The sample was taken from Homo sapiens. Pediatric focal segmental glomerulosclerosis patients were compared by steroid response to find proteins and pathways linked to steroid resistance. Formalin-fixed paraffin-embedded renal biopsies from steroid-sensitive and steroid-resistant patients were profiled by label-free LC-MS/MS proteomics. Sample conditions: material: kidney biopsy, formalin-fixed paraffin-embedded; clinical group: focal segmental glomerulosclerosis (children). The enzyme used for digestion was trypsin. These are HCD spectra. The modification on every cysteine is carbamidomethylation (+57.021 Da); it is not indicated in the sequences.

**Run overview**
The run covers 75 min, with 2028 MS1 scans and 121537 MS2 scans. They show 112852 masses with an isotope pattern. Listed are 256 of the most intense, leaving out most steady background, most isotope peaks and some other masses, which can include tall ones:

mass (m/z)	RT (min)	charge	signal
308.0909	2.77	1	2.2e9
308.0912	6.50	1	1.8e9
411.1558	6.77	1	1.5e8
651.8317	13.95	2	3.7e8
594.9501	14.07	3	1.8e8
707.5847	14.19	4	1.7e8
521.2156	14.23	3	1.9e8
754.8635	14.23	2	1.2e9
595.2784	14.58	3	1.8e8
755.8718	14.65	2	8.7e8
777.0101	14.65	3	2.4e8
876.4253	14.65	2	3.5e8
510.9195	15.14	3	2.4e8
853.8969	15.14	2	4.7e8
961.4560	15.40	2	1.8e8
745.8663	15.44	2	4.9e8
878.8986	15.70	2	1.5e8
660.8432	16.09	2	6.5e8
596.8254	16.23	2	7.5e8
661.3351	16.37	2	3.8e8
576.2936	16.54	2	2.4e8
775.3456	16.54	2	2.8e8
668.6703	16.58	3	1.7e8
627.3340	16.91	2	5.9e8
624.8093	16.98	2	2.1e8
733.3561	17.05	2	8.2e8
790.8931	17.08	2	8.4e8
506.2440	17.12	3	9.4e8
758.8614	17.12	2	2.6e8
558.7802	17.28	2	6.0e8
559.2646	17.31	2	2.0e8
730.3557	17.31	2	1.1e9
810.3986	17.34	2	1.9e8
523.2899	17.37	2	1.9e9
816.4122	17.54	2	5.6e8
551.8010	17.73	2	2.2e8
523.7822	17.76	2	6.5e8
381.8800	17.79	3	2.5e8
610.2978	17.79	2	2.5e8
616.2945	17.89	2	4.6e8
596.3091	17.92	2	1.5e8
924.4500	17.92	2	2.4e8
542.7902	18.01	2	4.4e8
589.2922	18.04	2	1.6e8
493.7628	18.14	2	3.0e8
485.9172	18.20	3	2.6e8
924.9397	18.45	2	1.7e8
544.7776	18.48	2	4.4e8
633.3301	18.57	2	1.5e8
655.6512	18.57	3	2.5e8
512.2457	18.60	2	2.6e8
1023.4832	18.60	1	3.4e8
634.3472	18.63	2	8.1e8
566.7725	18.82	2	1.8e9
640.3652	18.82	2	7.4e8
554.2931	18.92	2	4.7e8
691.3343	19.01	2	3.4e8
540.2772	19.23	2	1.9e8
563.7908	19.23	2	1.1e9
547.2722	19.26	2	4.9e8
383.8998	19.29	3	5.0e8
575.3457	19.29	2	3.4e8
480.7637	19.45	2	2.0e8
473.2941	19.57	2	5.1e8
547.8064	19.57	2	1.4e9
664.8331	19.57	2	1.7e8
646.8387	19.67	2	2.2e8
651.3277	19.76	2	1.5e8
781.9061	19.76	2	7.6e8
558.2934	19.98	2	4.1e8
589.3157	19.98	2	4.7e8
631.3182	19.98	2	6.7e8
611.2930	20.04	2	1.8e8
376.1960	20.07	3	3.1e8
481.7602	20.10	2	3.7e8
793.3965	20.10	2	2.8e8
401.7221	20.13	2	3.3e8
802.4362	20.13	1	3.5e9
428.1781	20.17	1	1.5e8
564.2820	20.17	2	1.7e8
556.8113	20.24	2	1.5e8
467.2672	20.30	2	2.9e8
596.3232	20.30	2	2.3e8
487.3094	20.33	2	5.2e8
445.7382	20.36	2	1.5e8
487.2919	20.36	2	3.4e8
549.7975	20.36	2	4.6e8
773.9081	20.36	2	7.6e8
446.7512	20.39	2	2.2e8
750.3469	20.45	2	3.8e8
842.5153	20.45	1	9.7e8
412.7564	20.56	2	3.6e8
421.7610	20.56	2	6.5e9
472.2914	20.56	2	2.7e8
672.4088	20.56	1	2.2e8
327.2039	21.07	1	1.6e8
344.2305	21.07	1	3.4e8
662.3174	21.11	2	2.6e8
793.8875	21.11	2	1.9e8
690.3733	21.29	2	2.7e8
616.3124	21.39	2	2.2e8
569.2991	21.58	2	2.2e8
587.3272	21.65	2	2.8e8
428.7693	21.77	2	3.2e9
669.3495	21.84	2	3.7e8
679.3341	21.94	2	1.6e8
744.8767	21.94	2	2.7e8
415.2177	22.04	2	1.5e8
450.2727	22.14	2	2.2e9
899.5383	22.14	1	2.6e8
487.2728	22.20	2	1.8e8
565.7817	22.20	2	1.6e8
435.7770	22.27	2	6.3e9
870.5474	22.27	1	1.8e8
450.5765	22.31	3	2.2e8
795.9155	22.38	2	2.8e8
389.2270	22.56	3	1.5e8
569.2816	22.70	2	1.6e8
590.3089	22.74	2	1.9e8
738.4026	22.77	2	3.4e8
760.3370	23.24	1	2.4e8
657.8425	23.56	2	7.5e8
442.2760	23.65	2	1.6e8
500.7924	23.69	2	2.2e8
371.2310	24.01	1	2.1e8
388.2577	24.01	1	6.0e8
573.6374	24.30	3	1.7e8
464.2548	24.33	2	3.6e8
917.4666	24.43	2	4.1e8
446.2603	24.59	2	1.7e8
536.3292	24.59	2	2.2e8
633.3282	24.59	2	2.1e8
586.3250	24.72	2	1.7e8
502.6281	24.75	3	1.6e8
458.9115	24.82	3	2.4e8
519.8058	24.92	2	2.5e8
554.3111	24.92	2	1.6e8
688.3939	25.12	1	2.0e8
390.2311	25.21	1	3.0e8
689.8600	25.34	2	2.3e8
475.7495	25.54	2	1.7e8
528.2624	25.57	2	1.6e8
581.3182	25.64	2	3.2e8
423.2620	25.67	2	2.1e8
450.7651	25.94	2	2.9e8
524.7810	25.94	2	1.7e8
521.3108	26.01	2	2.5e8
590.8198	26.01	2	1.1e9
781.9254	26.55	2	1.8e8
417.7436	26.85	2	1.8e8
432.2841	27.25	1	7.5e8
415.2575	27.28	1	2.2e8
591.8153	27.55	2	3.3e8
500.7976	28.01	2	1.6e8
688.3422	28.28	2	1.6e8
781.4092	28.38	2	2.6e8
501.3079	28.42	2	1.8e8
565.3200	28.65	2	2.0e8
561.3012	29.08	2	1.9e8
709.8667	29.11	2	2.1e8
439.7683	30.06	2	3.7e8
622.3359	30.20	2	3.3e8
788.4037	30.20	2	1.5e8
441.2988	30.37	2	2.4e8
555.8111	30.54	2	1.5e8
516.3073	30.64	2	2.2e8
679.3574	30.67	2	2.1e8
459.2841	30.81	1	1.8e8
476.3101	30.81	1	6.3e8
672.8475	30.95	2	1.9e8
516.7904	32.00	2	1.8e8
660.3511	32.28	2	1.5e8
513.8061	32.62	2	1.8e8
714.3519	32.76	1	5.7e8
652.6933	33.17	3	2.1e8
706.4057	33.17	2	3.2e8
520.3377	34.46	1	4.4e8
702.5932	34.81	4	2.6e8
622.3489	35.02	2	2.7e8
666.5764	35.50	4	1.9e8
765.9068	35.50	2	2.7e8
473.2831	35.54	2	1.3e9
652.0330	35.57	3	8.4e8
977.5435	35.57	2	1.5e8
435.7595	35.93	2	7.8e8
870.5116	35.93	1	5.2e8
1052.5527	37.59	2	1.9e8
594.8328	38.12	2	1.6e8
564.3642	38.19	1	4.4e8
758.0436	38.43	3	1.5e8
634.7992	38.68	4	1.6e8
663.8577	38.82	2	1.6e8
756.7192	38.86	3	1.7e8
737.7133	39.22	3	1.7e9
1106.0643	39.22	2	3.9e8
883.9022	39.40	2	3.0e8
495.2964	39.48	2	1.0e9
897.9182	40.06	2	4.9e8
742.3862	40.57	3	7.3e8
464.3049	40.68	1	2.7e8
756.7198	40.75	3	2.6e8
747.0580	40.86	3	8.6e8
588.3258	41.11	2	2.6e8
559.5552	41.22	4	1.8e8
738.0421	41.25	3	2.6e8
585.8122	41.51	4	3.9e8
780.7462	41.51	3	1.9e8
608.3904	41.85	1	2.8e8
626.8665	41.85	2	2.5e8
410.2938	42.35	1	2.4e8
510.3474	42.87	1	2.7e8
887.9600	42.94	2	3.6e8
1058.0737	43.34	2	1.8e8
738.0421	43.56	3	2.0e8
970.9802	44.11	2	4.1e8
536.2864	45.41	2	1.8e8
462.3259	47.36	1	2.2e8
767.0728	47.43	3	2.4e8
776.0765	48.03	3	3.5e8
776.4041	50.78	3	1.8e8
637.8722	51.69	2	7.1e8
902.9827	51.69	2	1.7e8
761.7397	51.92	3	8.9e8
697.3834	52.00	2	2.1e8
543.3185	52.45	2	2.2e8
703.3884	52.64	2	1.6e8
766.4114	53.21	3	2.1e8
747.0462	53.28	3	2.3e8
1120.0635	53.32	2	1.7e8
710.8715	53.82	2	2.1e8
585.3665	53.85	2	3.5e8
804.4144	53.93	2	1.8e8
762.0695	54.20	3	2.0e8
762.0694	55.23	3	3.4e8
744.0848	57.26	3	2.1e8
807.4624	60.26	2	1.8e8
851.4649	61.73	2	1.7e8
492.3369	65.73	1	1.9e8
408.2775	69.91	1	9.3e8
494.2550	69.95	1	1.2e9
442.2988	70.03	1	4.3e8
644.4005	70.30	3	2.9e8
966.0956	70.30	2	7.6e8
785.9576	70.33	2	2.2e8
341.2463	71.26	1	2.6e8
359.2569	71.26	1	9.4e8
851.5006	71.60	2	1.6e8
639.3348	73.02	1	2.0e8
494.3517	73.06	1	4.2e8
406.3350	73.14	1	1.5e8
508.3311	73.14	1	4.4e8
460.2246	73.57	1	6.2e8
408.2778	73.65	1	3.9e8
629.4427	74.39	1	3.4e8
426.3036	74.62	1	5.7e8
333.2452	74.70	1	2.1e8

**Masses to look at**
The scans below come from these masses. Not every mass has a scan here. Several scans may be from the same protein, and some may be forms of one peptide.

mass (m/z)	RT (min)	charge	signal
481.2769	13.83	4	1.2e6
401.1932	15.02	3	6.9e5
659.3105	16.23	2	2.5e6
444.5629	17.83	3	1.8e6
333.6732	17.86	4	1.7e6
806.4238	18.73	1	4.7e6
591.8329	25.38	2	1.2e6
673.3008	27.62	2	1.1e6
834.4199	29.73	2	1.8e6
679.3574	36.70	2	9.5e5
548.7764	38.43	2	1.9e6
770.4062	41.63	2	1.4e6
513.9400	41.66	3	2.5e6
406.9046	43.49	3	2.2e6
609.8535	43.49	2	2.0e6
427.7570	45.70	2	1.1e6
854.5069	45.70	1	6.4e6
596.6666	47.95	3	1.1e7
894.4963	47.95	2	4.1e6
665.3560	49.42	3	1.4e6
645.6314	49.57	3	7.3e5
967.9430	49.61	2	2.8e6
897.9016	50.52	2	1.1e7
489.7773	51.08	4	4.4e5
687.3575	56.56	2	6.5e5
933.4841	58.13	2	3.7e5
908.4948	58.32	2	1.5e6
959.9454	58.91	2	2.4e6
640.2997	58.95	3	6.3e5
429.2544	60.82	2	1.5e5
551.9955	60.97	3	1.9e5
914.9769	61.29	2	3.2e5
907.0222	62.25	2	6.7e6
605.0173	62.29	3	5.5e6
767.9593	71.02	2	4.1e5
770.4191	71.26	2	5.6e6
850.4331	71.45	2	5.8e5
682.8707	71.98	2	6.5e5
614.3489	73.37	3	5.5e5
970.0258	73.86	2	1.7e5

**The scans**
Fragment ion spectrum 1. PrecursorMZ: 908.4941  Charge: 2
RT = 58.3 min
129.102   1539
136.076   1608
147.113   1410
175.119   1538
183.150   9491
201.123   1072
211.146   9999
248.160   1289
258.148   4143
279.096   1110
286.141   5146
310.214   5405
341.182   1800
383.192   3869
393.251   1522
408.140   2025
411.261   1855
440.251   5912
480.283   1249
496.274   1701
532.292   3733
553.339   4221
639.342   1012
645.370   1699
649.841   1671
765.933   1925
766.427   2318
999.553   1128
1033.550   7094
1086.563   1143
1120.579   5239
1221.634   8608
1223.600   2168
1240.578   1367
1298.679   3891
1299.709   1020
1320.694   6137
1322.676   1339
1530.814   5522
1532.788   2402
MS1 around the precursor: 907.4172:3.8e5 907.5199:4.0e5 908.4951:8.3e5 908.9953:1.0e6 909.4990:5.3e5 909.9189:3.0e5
Fragment annotation:
147.113: y1
248.160: y2
532.292: y4
645.370: y5
1033.550: y8
1120.579: y9
1221.634: y10
1320.694: y11
1530.814: y13
765.933: y13^2
286.141: b3
383.192: b4
496.274: b5
129.102: y1-H2O
258.148: a3
183.150: int IP-CO
201.123: int VT
211.146: int IP
310.214: int PIV
411.261: int PIVT
136.076: immonium Y
Assignment: (+27.99)-SGIPIVTSPYQIHFTK - 85%
Protein: Complement C3 (C3, P01024)

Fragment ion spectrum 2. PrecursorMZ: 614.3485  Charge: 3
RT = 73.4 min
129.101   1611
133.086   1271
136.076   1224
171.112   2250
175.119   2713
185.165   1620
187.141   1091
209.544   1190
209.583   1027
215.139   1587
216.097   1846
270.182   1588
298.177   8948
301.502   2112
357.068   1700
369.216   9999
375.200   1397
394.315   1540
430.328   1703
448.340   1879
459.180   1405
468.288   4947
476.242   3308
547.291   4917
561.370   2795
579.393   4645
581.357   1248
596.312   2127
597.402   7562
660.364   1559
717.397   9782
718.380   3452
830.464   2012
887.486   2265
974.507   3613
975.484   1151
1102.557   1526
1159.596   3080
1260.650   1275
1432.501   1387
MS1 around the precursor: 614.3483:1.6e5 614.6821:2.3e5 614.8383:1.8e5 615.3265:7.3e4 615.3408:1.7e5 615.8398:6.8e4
Fragment annotation:
175.119: y1
375.200: y3
476.242: y4
547.291: y5
660.364: y6
717.397: y7
830.464: y8
887.486: y9
974.507: y10
1159.596: y13
1260.650: y14
298.177: b3
369.216: b4
468.288: b5
581.357: b6
171.112: a2
270.182: a3
215.139: int IT
216.097: int TGG
Assignment: (+27.99)-GLVAVITGGASGLGLATAER - 70%
Protein: 3-hydroxyacyl-CoA dehydrogenase type-2 (HSD17B10, Q99714), if the peptide is right

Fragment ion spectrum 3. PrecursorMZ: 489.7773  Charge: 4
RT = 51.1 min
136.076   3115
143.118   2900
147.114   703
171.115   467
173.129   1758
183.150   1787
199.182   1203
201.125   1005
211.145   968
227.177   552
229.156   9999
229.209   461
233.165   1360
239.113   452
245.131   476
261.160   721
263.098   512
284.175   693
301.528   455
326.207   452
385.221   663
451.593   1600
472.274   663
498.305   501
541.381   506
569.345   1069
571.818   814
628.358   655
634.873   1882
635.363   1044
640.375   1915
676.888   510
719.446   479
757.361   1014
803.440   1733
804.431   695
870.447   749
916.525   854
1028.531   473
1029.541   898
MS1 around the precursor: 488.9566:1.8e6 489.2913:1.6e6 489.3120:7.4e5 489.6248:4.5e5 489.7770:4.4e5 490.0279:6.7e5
Fragment annotation:
147.114: y1
284.175: y2
385.221: y3
498.305: y4
569.345: y5
640.375: y6
803.440: y7
916.525: y8
171.115: b2
143.118: a2
136.076: immonium Y
Assignment: GIVHTQAGYLLYAALTHK - 99%
Protein: Acetyl-coenzyme A synthetase 2-like, mitochondrial (ACSS1, Q9NUB1)

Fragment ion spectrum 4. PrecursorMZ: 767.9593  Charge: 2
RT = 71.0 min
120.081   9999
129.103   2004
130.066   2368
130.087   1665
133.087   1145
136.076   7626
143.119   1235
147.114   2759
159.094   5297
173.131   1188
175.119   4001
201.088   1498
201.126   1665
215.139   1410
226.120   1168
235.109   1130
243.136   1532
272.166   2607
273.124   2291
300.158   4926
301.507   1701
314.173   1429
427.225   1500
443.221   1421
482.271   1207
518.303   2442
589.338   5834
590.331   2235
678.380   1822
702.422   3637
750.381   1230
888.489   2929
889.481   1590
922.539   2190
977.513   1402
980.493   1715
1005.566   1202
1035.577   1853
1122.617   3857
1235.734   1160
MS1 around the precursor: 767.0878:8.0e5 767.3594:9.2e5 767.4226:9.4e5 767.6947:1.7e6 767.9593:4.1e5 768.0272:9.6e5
Fragment annotation:
147.114: y1
922.539: y8
1235.734: y11
201.088: b2
300.158: b3
129.103: y1-H2O
130.087: y1-NH3
272.166: a3
Assignment: (+27.99)-TAVISIGNQLLHLK - 25%
Protein: Nesprin-2 (SYNE2, Q8WXH0), if the peptide is right

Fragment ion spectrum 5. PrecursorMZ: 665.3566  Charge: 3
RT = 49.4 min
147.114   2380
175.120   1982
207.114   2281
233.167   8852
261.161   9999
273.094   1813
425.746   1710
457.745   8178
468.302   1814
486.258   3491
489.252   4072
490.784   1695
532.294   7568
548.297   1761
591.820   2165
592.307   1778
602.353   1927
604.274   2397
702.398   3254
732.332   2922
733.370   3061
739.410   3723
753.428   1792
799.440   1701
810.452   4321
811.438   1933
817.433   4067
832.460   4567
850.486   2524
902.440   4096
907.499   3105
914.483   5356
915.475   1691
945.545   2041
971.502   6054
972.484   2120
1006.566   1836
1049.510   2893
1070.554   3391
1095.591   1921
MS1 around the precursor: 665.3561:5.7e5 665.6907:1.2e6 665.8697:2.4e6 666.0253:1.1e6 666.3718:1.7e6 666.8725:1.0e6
Fragment annotation:
175.120: y1
489.252: y4
604.274: y5
732.332: y6
902.440: y8
1049.510: y9
832.460: b8
945.545: b9
Assignment: KVEGTAFVIFGIQDGEQR - 90%
Protein: Complement C3 (C3, P01024)
Likely co-fragmented peptide: FLVGPDGIPIM(+15.99)R, 2+, precursor 665.87. Ions: b2 261.161, y4 532.294, y6 702.398, b8 799.440, y7 817.433, y8 914.483, y9 971.502

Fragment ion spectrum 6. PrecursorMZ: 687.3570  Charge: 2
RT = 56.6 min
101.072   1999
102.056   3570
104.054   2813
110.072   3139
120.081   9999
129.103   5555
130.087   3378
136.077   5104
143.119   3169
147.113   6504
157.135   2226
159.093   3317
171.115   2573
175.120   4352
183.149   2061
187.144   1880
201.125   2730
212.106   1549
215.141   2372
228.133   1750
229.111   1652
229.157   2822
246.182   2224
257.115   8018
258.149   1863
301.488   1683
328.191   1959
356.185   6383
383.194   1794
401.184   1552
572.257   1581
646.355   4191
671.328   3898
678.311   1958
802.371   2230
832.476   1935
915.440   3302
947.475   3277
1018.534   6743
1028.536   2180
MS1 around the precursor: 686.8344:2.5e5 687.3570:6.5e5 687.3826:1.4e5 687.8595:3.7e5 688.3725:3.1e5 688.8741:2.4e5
Fragment annotation:
147.113: y1
246.182: y2
646.355: y5
947.475: y8
1018.534: y9
257.115: b2
356.185: b3
129.103: y1-H2O
130.087: y1-NH3
229.157: y2-NH3
328.191: a3
401.184: int WVD
102.056: immonium E
159.093: immonium W
Assignment: (+27.99)-EVVADSVWVDVK - 90%
Protein: Complement C3 (C3, P01024)

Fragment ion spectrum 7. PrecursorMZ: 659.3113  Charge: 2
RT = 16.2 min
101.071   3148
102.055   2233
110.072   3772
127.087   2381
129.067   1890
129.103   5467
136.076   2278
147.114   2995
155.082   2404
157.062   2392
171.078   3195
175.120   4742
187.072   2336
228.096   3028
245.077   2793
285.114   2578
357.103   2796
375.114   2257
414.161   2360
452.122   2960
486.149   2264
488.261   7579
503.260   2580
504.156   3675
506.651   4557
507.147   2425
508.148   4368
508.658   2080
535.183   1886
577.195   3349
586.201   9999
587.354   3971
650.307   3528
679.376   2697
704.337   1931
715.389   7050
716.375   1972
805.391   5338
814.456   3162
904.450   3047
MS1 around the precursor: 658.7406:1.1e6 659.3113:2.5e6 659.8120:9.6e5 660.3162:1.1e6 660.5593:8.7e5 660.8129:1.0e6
Fragment annotation:
175.120: y1
488.261: y4
715.389: y6
814.456: y7
375.114: b4
504.156: b5
357.103: b4-H2O
486.149: b5-H2O
650.307: prec-H2O^2
101.071: immonium Q
102.055: immonium E
Assignment: (+27.99)-SGSDEVQVGQQR - 35%
Protein: Complement C3 (C3, P01024), if the peptide is right

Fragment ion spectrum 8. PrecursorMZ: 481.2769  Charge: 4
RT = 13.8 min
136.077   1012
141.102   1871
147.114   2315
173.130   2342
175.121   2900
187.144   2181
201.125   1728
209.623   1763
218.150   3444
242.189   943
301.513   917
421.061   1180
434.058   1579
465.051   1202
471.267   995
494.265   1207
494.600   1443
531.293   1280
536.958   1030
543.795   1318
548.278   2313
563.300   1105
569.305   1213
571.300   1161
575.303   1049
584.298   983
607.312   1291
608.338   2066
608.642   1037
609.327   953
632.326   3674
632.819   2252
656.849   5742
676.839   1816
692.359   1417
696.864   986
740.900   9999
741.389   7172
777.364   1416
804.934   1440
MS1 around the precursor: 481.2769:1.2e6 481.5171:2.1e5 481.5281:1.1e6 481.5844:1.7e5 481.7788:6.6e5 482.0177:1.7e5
Fragment annotation:
147.114: y1
218.150: y2
543.795: y9^2
656.849: y11^2
692.359: y12^2
740.900: y13^2
494.265: y13^3
804.934: y14^2
536.958: y14^3
608.338: y16^3
201.125: b2
173.130: a2
494.600: y13^3 iso1
Assignment: VTIKPAPETEK(+14.02)RPQDAK - 50% or VTIKPAPETE(+14.02)KRPQDAK - 15% or VTIKPAPETEKRPQD(+14.02)AK - 10%
Localization is not certain.
Protein: Complement C3 (C3, P01024), if the peptide is right

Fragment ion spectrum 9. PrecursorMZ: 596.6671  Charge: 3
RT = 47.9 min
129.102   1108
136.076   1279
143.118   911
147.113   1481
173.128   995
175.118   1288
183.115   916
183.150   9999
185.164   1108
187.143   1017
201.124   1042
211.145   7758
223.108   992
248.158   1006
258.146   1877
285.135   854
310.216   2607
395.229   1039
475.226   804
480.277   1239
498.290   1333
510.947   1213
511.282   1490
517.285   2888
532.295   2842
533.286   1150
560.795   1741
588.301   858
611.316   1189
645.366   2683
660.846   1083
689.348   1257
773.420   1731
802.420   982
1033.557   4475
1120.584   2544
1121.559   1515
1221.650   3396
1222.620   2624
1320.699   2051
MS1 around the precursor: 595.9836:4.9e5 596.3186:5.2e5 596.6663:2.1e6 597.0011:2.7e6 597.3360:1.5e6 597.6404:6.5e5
Relative to scan 1, this peptide measures about 27.99 Da lighter. Recurring here: that scan's y1, y2, y4, y5, y8, y9, y10 and y11. Shifted by that mass: scan 1's b3 to 258.146.
Fragment annotation:
147.113: y1
248.158: y2
395.229: y3
532.295: y4
645.366: y5
773.420: y6
1033.557: y8
517.285: y8^2
1120.584: y9
560.795: y9^2
1221.650: y10
611.316: y10^2
1320.699: y11
660.846: y11^2
510.947: y13^3
258.146: b3
129.102: y1-H2O
173.128: int VT-CO
183.115: int VT-H2O
183.150: int IP-CO
201.124: int VT
211.145: int IP
285.135: int HF
310.216: int PIV
136.076: immonium Y
511.282: y13^3 iso1
Assignment: SGIPIVTSPYQIHFTK - 99%
Protein: Complement C3 (C3, P01024)

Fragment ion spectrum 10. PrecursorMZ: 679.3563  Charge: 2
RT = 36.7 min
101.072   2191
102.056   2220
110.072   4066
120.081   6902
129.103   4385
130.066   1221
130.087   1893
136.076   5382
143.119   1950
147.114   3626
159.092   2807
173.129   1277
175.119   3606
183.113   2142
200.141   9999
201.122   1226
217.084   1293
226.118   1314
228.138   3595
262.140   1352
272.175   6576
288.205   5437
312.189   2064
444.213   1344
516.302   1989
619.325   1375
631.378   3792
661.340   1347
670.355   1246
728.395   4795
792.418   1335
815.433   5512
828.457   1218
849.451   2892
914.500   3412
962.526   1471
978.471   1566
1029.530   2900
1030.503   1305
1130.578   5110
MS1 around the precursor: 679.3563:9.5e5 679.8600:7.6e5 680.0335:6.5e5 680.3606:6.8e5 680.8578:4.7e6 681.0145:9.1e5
Fragment annotation:
175.119: y1
288.205: y2
728.395: y6
815.433: y7
914.500: y8
1029.530: y9
1130.578: y10
228.138: b2
444.213: b4
200.141: a2
670.355: prec-H2O^2
Assignment: NLTDVSPDLDIR - 99%
Protein: Nesprin-2 (SYNE2, Q8WXH0)

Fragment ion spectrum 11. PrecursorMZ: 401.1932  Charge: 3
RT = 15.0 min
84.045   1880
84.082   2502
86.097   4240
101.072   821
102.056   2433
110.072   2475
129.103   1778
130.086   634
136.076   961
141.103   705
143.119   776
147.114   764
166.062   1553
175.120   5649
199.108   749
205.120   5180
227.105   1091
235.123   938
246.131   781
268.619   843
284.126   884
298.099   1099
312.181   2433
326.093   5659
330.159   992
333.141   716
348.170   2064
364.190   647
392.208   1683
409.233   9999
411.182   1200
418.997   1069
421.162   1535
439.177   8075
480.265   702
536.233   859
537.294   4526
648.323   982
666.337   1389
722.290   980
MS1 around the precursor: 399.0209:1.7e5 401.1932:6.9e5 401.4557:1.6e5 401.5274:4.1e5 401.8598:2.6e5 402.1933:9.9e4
Fragment annotation:
175.120: y1
312.181: y2
409.233: y3
205.120: y3^2
480.265: y4
537.294: y5
666.337: y6
166.062: b1
326.093: b2
439.177: b3
536.233: b4
268.619: b4^2
333.141: b5^2
722.290: b6
392.208: y3-NH3
648.323: y6-H2O
421.162: b3-H2O
298.099: a2
411.182: a3
199.108: int PE-CO
227.105: int PE
284.126: int PEG
84.045: immonium E-H2O
86.097: immonium L/I
102.056: immonium E
110.072: immonium H
Assignment: (+27.99)-HCLPEGAPHR - 85%
Protein: Nidogen-2 (NID2, Q14112)

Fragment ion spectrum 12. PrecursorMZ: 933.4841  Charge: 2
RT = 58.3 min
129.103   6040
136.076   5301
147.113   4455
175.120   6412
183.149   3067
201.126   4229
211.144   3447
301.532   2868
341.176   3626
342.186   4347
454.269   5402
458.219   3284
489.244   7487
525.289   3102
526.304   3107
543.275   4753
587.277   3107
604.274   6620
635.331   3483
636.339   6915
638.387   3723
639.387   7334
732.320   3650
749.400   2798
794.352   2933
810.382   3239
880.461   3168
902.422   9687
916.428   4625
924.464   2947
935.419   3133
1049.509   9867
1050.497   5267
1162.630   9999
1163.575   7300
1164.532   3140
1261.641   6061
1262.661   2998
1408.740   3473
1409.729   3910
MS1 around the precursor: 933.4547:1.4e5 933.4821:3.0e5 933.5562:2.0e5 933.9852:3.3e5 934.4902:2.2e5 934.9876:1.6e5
Relative to scan 5, this peptide measures about 128.09 Da lighter. Shared peaks include scan 5's y1, y4, y5, y6, y8 and y9.
Fragment annotation:
175.120: y1
489.244: y4
604.274: y5
732.320: y6
902.422: y8
1049.509: y9
1261.641: y11
1408.740: y12
458.219: b5
1262.661: b12
587.277: b6-H2O
201.126: a2
924.464: prec-H2O^2
Assignment: VEGTAFVIFGIQDGEQR - 99%
Protein: Complement C3 (C3, P01024)

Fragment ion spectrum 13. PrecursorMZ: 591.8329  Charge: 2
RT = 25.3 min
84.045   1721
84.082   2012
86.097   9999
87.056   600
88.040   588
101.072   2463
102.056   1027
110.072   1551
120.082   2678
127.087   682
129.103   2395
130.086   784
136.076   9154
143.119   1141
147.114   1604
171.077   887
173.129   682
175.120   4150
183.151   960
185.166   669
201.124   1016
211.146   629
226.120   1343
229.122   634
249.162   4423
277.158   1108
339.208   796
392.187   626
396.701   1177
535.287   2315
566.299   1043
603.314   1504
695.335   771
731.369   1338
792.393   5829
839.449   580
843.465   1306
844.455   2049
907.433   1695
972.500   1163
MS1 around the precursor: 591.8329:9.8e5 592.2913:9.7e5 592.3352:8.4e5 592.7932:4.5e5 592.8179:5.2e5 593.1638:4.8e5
Fragment annotation:
175.120: y1
603.314: y5
731.369: y6
844.455: y7
972.500: y8
535.287: y9^2
211.146: b2
339.208: b3
183.151: a2
84.045: immonium E-H2O
86.097: immonium L/I
101.072: immonium Q
102.056: immonium E
Assignment: LPQLQGEIER - 99%
Protein: Nesprin-2 (SYNE2, Q8WXH0)

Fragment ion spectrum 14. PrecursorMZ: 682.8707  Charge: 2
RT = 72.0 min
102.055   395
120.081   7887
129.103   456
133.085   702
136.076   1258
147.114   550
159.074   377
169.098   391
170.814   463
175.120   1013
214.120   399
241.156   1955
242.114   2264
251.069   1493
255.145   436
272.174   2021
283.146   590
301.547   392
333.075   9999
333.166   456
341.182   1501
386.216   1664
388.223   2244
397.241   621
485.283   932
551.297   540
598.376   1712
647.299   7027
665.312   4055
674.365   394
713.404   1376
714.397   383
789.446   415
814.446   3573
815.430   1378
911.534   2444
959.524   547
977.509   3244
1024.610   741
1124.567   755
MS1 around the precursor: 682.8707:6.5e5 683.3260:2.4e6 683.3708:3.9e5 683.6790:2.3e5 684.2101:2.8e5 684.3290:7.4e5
Fragment annotation:
175.120: y1
272.174: y2
386.216: y3
485.283: y4
598.376: y5
713.404: y6
814.446: y7
977.509: y8
1124.567: y9
241.156: b2
388.223: b3
551.297: b4
255.145: y2-NH3
674.365: prec-NH3^2
214.120: int VN
120.081: immonium F
136.076: immonium Y
Assignment: (+27.99)-VLFYTDLVNPR - 90%
Protein: Nidogen-2 (NID2, Q14112)

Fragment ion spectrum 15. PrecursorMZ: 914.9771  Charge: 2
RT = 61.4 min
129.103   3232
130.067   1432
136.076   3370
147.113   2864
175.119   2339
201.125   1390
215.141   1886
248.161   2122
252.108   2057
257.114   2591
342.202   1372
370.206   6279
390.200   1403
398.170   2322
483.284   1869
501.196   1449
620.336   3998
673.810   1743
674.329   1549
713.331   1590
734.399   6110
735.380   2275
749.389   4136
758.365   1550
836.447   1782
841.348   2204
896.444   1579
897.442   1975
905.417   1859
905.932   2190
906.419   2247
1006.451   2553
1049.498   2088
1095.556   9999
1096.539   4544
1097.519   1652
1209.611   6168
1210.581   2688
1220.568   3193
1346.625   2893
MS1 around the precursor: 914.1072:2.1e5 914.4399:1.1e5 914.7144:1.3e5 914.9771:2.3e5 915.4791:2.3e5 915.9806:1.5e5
Fragment annotation:
147.113: y1
248.161: y2
1095.556: y10
1209.611: y11
1346.625: y12
257.114: b2
483.284: b4
620.336: b5
129.103: y1-H2O
342.202: a3
Assignment: (+27.99)-VELLHNPAFCSLATTK - 40%
Protein: Complement C3 (C3, P01024), if the peptide is right

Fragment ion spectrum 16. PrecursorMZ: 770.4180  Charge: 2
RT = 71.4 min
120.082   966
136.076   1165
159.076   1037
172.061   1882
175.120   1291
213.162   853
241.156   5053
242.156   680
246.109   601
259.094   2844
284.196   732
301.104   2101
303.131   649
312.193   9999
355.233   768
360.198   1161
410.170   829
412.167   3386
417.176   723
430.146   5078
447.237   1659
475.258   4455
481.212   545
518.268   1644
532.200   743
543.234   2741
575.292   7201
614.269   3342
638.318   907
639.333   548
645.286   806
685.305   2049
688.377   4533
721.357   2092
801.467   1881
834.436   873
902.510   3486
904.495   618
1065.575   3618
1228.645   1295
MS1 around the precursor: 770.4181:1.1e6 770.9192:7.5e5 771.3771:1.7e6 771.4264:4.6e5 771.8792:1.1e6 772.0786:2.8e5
Fragment annotation:
175.120: y1
360.198: y3
447.237: y4
518.268: y5
575.292: y6
688.377: y7
801.467: y8
902.510: y9
1065.575: y10
1228.645: y11
241.156: b2
312.193: b3
475.258: b4
638.318: b5
721.357: b6-H2O
834.436: b7-H2O
213.162: a2
284.196: a3
159.076: int AS
355.233: int LIGA
136.076: immonium Y
Assignment: (+27.99)-LVAYYTLIGASGQR - 90%
Protein: Complement C3 (C3, P01024)

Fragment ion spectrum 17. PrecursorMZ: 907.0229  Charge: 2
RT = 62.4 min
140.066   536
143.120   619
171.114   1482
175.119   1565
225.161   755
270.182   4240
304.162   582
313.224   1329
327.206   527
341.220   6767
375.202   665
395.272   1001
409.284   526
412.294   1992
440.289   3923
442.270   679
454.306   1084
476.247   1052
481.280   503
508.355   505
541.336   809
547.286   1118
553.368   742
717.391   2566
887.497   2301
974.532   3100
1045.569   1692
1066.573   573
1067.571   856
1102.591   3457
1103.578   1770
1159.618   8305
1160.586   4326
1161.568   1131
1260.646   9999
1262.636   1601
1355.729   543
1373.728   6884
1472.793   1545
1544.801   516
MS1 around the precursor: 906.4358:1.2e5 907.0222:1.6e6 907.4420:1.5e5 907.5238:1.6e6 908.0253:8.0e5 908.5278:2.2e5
Fragment annotation:
175.119: y1
304.162: y2
375.202: y3
476.247: y4
547.286: y5
717.391: y7
887.497: y9
974.532: y10
1045.569: y11
1102.591: y12
1159.618: y13
171.114: b2
270.182: b3
341.220: b4
440.289: b5
553.368: b6
1355.729: y15-H2O
143.120: a2
313.224: a4
412.294: a5
Assignment: GLVAVITGGASGLGLATAER - 99%
Protein: 3-hydroxyacyl-CoA dehydrogenase type-2 (HSD17B10, Q99714)

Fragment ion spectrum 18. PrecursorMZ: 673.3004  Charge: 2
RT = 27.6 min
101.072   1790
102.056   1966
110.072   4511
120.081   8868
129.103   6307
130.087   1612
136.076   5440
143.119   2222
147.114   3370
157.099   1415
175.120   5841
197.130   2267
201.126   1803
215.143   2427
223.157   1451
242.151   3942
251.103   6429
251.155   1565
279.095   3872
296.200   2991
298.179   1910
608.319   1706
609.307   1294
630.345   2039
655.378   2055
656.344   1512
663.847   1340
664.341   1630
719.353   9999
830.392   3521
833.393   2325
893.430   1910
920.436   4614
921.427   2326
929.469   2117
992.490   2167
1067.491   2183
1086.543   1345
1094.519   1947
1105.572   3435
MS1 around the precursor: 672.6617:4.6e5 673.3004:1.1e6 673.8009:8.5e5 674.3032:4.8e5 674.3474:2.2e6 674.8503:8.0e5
Fragment annotation:
175.120: y1
719.353: y6
833.393: y7
920.436: y8
1067.491: y9
279.095: b2
251.103: a2
102.056: immonium E
120.081: immonium F
136.076: immonium Y
Assignment: DYFSNPGNFER - 99%
Protein: RAB11-binding protein RELCH (RELCH, Q9P260)

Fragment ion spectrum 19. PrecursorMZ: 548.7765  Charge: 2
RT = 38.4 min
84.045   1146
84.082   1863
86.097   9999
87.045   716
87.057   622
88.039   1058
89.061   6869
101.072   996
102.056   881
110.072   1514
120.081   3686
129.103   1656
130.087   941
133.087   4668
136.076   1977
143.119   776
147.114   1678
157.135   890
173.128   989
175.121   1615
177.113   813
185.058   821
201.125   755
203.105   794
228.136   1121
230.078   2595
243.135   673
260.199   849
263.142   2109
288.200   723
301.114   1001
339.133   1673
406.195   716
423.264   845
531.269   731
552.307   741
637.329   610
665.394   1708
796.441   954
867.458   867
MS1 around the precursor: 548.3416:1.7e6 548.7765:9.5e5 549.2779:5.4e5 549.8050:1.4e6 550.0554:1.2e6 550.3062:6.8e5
Fragment annotation:
147.114: y1
260.199: y2
423.264: y3
552.307: y4
665.394: y5
796.441: y6
230.078: b2
301.114: b3
129.103: y1-H2O
130.087: y1-NH3
88.039: a1
84.045: immonium E-H2O
84.082: immonium K-NH3
86.097: immonium L/I
87.057: immonium N
102.056: immonium E
136.076: immonium Y
Assignment: DNAMLEYLK - 99%
Protein: Ezrin (EZR, P15311)

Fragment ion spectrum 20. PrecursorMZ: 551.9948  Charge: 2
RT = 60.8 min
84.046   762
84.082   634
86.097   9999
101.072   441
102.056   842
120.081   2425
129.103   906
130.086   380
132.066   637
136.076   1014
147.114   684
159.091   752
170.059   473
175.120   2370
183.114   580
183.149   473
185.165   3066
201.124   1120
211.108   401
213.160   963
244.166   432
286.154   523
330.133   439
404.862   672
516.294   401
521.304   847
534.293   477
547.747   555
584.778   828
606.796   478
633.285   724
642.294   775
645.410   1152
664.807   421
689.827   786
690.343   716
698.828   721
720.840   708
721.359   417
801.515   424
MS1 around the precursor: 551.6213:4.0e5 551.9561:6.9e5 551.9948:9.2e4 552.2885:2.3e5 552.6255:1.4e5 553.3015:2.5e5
Fragment annotation: no ion series assigned
Assignment: unidentified

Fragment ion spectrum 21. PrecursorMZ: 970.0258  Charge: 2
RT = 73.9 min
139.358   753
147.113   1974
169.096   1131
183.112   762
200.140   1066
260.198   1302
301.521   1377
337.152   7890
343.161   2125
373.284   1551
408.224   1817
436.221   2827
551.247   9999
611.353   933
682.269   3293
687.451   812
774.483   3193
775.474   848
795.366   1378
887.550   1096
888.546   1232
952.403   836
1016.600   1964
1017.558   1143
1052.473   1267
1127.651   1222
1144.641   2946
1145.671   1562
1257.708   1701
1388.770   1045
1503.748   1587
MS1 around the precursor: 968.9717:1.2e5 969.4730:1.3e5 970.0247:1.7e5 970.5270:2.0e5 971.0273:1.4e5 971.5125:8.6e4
Fragment annotation:
147.113: y1
260.198: y2
373.284: y3
687.451: y6
774.483: y7
887.550: y8
1016.600: y9
1144.641: y10
1388.770: y12
337.152: b3
436.221: b4
551.247: b5
795.366: b7
1052.473: b9
1127.651: y10-NH3
408.224: a4
343.161: int QVD
888.546: y8 iso1
Assignment: (-17.03)-QPQVDMLQEISNSLLIK - 99%
Protein: Nesprin-2 (SYNE2, Q8WXH0)

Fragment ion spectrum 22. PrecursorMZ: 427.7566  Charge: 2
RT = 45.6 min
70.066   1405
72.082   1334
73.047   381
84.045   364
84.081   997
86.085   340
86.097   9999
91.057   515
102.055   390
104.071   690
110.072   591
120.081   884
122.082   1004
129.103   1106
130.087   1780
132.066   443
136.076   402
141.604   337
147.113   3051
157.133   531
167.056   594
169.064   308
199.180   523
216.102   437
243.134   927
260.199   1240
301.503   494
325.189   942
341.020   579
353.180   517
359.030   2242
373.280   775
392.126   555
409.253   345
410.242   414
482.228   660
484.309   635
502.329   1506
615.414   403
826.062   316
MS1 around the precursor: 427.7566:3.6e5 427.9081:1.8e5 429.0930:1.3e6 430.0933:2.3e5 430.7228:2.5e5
Fragment annotation:
147.113: y1
260.199: y2
373.280: y3
502.329: y4
615.414: y5
169.064: b2
353.180: b4
482.228: b5
129.103: y1-H2O
130.087: y1-NH3
484.309: y4-H2O
84.045: a1
325.189: a4
84.081: immonium K-NH3
86.097: immonium L/I
102.055: immonium E
Assignment: (-17.03)-QGALELIK - 99%
Protein: Complement C3 (C3, P01024)

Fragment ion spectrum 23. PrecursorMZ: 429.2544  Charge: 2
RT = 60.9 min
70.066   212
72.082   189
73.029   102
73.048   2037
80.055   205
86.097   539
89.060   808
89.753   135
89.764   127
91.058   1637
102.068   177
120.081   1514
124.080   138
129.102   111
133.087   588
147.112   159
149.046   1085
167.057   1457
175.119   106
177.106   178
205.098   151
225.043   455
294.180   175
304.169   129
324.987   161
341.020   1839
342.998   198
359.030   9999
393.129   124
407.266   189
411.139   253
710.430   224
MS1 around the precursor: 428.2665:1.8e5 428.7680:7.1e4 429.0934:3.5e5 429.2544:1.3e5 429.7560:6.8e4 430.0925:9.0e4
Fragment annotation:
147.112: y1
294.180: y2
407.266: y3
710.430: y6
205.098: b2
129.102: y1-H2O
177.106: a2
72.082: immonium V
86.097: immonium L/I
120.081: immonium F
Assignment: FGFVLFK - 85%
Protein: Heterogeneous nuclear ribonucleoprotein D0 (HNRNPD, Q14103) (or a close relative)

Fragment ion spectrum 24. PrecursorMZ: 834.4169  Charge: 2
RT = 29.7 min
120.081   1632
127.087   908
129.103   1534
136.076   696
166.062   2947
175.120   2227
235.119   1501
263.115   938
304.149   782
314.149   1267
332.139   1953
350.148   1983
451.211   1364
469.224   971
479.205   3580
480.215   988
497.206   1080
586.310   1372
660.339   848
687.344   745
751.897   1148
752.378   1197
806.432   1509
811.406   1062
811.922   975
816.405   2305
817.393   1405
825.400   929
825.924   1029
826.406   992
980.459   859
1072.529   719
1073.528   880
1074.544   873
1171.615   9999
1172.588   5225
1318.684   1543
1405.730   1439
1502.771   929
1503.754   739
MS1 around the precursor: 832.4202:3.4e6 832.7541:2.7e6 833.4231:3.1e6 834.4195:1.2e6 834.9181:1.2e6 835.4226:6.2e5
Fragment annotation:
175.120: y1
1171.615: y10
586.310: y10^2
1318.684: y11
1405.730: y12
1502.771: y13
751.897: y13^2
166.062: b1
263.115: b2
350.148: b3
332.139: b3-H2O
479.205: b4-H2O
235.119: a2
825.400: prec-H2O^2
120.081: immonium F
Assignment: (+27.99)-HPSFPTTQQLNVDR - 40%
Protein: Nidogen-2 (NID2, Q14112), if the peptide is right

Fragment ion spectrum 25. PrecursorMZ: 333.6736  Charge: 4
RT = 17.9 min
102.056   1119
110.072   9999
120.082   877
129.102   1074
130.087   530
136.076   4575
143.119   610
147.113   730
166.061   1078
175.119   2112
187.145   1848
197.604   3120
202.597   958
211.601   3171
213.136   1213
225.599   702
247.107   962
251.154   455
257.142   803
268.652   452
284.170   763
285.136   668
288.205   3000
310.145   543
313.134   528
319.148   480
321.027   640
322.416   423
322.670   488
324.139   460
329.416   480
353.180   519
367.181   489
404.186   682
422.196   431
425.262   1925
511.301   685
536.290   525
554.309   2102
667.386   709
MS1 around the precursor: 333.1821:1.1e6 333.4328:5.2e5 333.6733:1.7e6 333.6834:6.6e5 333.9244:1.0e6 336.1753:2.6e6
Fragment annotation:
175.119: y1
288.205: y2
425.262: y3
213.136: y3^2
554.309: y4
667.386: y5
285.136: b2
422.196: b3
211.601: b3^2
536.290: y4-H2O
268.652: y4-H2O^2
404.186: b3-H2O
202.597: b3-H2O^2
324.139: b5-H2O^2
257.142: a2
329.416: prec-NH3^4
251.154: int HL
102.056: immonium E
110.072: immonium H
120.082: immonium F
Assignment: HFHNT(+27.99)LEHLR - 30% or (+27.99)-HFHNTLEHLR - 15%
Localization is not certain.
Protein: Vacuolar protein sorting-associated protein 35 (VPS35, Q96QK1), if the peptide is right

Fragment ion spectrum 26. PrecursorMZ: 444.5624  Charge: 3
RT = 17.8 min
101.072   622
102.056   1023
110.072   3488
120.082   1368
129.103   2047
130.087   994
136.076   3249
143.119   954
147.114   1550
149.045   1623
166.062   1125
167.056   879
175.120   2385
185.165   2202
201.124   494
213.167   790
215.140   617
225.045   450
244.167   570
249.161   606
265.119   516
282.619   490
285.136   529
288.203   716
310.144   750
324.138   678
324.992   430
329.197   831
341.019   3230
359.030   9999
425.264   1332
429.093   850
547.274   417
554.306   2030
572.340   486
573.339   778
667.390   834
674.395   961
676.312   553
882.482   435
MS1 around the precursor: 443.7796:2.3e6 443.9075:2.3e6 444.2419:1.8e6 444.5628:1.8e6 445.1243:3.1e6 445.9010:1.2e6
Fragment annotation:
175.120: y1
288.203: y2
425.264: y3
554.306: y4
667.390: y5
882.482: y7
166.062: b1
282.619: b4^2
324.138: b5-H2O^2
285.136: a2
102.056: immonium E
110.072: immonium H
120.082: immonium F
Assignment: (+27.99)-HFHNTLEHLR - 75%
Protein: Vacuolar protein sorting-associated protein 35 (VPS35, Q96QK1), if the peptide is right

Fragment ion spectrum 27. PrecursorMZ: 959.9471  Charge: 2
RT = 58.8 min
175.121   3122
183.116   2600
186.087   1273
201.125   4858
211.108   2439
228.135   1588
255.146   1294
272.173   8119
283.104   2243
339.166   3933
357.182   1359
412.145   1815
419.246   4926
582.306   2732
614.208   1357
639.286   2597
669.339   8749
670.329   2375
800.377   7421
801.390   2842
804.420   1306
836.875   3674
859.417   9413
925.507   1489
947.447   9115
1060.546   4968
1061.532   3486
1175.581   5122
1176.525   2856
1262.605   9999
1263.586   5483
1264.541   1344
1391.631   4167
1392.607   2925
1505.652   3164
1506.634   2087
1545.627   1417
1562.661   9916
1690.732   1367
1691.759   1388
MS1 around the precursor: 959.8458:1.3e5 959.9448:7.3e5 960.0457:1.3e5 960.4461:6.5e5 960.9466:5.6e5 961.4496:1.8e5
Fragment annotation:
175.121: y1
272.173: y2
419.246: y3
582.306: y4
669.339: y5
800.377: y6
947.447: y7
1060.546: y8
1175.581: y9
1262.605: y10
1391.631: y11
1505.652: y12
1690.732: y14
357.182: b3
255.146: y2-NH3
836.875: y14-H2O^2
211.108: b2-H2O
339.166: b3-H2O
639.286: b6-H2O
201.125: a2
186.087: int QG
228.135: int VQ
Assignment: EVQGNESDLFMSYFPR - 99%
Protein: Macrophage-capping protein (CAPG, P40121)

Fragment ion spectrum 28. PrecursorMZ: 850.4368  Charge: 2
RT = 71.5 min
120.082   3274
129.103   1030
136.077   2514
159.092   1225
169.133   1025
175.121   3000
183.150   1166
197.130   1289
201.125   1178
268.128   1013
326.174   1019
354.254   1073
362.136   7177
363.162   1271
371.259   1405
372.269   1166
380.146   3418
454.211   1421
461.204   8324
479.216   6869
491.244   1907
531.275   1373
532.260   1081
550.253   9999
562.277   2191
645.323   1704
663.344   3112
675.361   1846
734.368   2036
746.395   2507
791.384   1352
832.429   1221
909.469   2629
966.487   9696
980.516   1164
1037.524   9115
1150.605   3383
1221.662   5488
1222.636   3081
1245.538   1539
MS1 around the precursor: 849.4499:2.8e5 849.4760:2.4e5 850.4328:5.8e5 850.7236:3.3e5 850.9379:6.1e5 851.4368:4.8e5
Fragment annotation:
175.121: y1
491.244: y4
562.277: y5
675.361: y6
746.395: y7
909.469: y8
966.487: y9
1037.524: y10
1150.605: y11
1221.662: y12
380.146: b3
479.216: b4
550.253: b5
663.344: b6
734.368: b7
791.384: b8
362.136: b3-H2O
461.204: b4-H2O
645.323: b6-H2O
201.125: int TV
136.077: immonium Y
Assignment: (+27.99)-SYTVAIAGYALAQMGR - 90%
Protein: Complement C3 (C3, P01024)

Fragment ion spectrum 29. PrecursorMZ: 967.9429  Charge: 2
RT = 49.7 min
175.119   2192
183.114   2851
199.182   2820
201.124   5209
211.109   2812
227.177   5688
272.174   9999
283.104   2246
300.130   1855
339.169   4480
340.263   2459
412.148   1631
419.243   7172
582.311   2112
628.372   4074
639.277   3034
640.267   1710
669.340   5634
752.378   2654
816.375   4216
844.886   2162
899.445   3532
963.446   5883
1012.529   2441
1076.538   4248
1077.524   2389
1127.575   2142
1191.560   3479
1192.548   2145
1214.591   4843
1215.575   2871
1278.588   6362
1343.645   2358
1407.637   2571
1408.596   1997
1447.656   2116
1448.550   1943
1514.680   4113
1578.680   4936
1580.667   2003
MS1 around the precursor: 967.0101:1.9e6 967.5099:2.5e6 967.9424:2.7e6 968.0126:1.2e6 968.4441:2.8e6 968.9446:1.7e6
Against scan 27, the neutral mass is about 15.99 Da heavier. Shared peaks include scan 27's y1, y2, y3, y4 and y5. Shifted by that mass: scan 27's y6 to 816.375, y7 to 963.446, y8 to 1076.538, y9 to 1191.560, y10 to 1278.588.
Fragment annotation:
175.119: y1
272.174: y2
419.243: y3
582.311: y4
669.340: y5
816.375: y6
963.446: y7
1076.538: y8
1191.560: y9
1278.588: y10
1407.637: y11
752.378: y6-CH4SO
899.445: y7-CH4SO
1012.529: y8-CH4SO
1214.591: y10-CH4SO
844.886: y14-H2O^2
211.109: b2-H2O
339.169: b3-H2O
639.277: b6-H2O
640.267: b6-NH3
201.124: a2
300.130: int QGN
Assignment: EVQGNESDLFM(+15.99)SYFPR - 99%
Protein: Macrophage-capping protein (CAPG, P40121)

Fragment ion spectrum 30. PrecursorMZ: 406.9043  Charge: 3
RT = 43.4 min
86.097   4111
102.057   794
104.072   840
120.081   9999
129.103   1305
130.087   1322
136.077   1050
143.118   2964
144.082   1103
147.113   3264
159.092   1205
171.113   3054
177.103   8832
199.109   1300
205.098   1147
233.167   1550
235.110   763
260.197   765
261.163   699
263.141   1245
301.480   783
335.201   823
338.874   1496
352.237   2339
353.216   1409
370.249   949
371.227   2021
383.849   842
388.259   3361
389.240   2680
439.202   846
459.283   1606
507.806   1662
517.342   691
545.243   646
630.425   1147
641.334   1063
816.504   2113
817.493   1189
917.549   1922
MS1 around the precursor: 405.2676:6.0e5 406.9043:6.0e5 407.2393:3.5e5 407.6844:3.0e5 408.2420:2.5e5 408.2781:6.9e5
Fragment annotation: no ion series assigned
Assignment: unidentified

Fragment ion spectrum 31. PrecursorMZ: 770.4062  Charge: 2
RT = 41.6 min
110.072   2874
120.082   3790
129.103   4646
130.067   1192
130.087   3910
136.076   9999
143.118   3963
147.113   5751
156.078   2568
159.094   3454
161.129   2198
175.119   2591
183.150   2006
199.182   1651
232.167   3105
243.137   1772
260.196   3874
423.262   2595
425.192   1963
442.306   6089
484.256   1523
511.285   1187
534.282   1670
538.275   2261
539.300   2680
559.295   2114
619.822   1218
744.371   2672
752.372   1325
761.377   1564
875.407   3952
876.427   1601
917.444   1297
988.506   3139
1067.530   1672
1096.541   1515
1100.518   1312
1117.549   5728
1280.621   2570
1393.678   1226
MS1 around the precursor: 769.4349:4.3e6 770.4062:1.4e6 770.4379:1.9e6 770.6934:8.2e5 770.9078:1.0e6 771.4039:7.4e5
Against scan 19, the neutral mass is about 443.26 Da heavier. Shared peaks include scan 19's y1, y2 and y3. Moved by the same mass: that scan's b3 to 744.371 (b7 here).
Fragment annotation:
147.113: y1
260.196: y2
423.262: y3
1096.541: y9
619.822: y10^2
559.295: b5
744.371: b7
875.407: b8
988.506: b9
1117.549: b10
1280.621: b11
1393.678: b12
129.103: y1-H2O
130.087: y1-NH3
534.282: y4-H2O
1100.518: b10-NH3
243.137: int LE
136.076: immonium Y
Assignment: GMLK(+14.02)DNAMLEYLK - 90%
Protein: Ezrin (EZR, P15311)

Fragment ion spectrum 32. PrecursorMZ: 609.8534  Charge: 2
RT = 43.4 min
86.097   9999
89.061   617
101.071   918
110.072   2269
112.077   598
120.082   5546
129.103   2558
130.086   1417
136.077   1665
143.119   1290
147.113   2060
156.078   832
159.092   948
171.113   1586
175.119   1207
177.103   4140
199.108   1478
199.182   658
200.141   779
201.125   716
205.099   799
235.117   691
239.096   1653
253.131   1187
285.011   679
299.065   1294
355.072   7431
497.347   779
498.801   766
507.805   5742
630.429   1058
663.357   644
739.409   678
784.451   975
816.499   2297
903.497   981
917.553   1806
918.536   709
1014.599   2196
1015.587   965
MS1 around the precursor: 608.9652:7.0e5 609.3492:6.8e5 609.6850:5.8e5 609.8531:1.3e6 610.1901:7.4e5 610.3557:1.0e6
Fragment annotation:
147.113: y1
630.429: y5
816.499: y6
917.553: y7
1014.599: y8
507.805: y8^2
205.099: b2
129.103: y1-H2O
130.086: y1-NH3
498.801: y8-H2O^2
177.103: a2
171.113: int PT-CO
199.108: int PT
86.097: immonium L/I
120.082: immonium F
159.092: immonium W
Assignment: GFPTWLK(+14.02)LDK - 70% or GFPTWLKLD(+14.02)K - 15%
Localization is not certain.
Protein: Ezrin (EZR, P15311)

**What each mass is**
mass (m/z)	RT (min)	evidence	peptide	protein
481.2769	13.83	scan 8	VTIKPAPETEK(+14.02)RPQDAK (uncertain)	C3, if the peptide is right
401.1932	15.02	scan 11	(+27.99)-HCLPEGAPHR	NID2
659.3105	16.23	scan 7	(+27.99)-SGSDEVQVGQQR (only a guess)	C3, if the peptide is right
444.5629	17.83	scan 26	(+27.99)-HFHNTLEHLR (uncertain)	VPS35, if the peptide is right
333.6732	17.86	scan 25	HFHNT(+27.99)LEHLR (only a guess)	VPS35, if the peptide is right
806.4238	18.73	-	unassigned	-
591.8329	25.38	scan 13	LPQLQGEIER	SYNE2
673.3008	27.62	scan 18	DYFSNPGNFER	RELCH
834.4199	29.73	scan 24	(+27.99)-HPSFPTTQQLNVDR (only a guess)	NID2, if the peptide is right
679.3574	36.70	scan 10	NLTDVSPDLDIR	SYNE2
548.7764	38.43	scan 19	DNAMLEYLK	EZR
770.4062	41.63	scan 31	GMLK(+14.02)DNAMLEYLK	EZR
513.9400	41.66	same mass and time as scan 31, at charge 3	GMLK(+14.02)DNAMLEYLK	EZR
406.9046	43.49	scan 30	unassigned	-
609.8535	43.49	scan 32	GFPTWLK(+14.02)LDK (site uncertain)	EZR
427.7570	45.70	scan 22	(-17.03)-QGALELIK	C3
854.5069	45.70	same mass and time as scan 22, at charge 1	(-17.03)-QGALELIK	C3
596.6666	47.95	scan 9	SGIPIVTSPYQIHFTK	C3
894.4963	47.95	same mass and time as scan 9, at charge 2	SGIPIVTSPYQIHFTK	C3
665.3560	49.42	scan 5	KVEGTAFVIFGIQDGEQR	C3
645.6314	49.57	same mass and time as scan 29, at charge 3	EVQGNESDLFM(+15.99)SYFPR	CAPG
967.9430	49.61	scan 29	EVQGNESDLFM(+15.99)SYFPR	CAPG
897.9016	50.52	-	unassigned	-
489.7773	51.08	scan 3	GIVHTQAGYLLYAALTHK	ACSS1
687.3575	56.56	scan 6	(+27.99)-EVVADSVWVDVK	C3
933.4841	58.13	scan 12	VEGTAFVIFGIQDGEQR	C3
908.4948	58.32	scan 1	(+27.99)-SGIPIVTSPYQIHFTK	C3
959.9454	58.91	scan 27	EVQGNESDLFMSYFPR	CAPG
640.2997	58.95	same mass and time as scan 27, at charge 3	EVQGNESDLFMSYFPR	CAPG
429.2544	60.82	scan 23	FGFVLFK	HNRNPD (or a close relative)
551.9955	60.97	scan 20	unassigned	-
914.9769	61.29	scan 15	(+27.99)-VELLHNPAFCSLATTK (only a guess)	C3, if the peptide is right
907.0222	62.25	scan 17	GLVAVITGGASGLGLATAER	HSD17B10
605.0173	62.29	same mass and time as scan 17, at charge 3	GLVAVITGGASGLGLATAER	HSD17B10
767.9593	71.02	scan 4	(+27.99)-TAVISIGNQLLHLK (only a guess)	SYNE2, if the peptide is right
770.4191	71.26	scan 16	(+27.99)-LVAYYTLIGASGQR	C3
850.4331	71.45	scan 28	(+27.99)-SYTVAIAGYALAQMGR	C3
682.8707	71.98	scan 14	(+27.99)-VLFYTDLVNPR	NID2
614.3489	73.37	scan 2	(+27.99)-GLVAVITGGASGLGLATAER (uncertain)	HSD17B10, if the peptide is right
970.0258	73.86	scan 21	(-17.03)-QPQVDMLQEISNSLLIK	SYNE2

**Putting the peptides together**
- Scans 1, 5, 6, 9, 12, 16, 22 and 28: 7 peptides of Complement C3 (C3, P01024). These scans cover residues 264-281, 344-359, 531-556, 1043-1050 and 1186-1201 of its 1663 residues. Scans 7, 8 and 15 may belong here too.
- Scans 10, 13 and 21: 3 peptides of Nesprin-2 (SYNE2, Q8WXH0). These scans cover residues 836-847, 4032-4041 and 6717-6733 of its 6885 residues. Scan 4 may belong here too.
- Scans 11 and 14: 2 peptides of Nidogen-2 (NID2, Q14112). These scans cover residues 522-531 and 1222-1232 of its 1375 residues. Scan 24 may belong here too.
- Scans 19, 31 and 32: 3 peptides of Ezrin (EZR, P15311). These scans cover residues 54-63 and 181-193 of its 586 residues.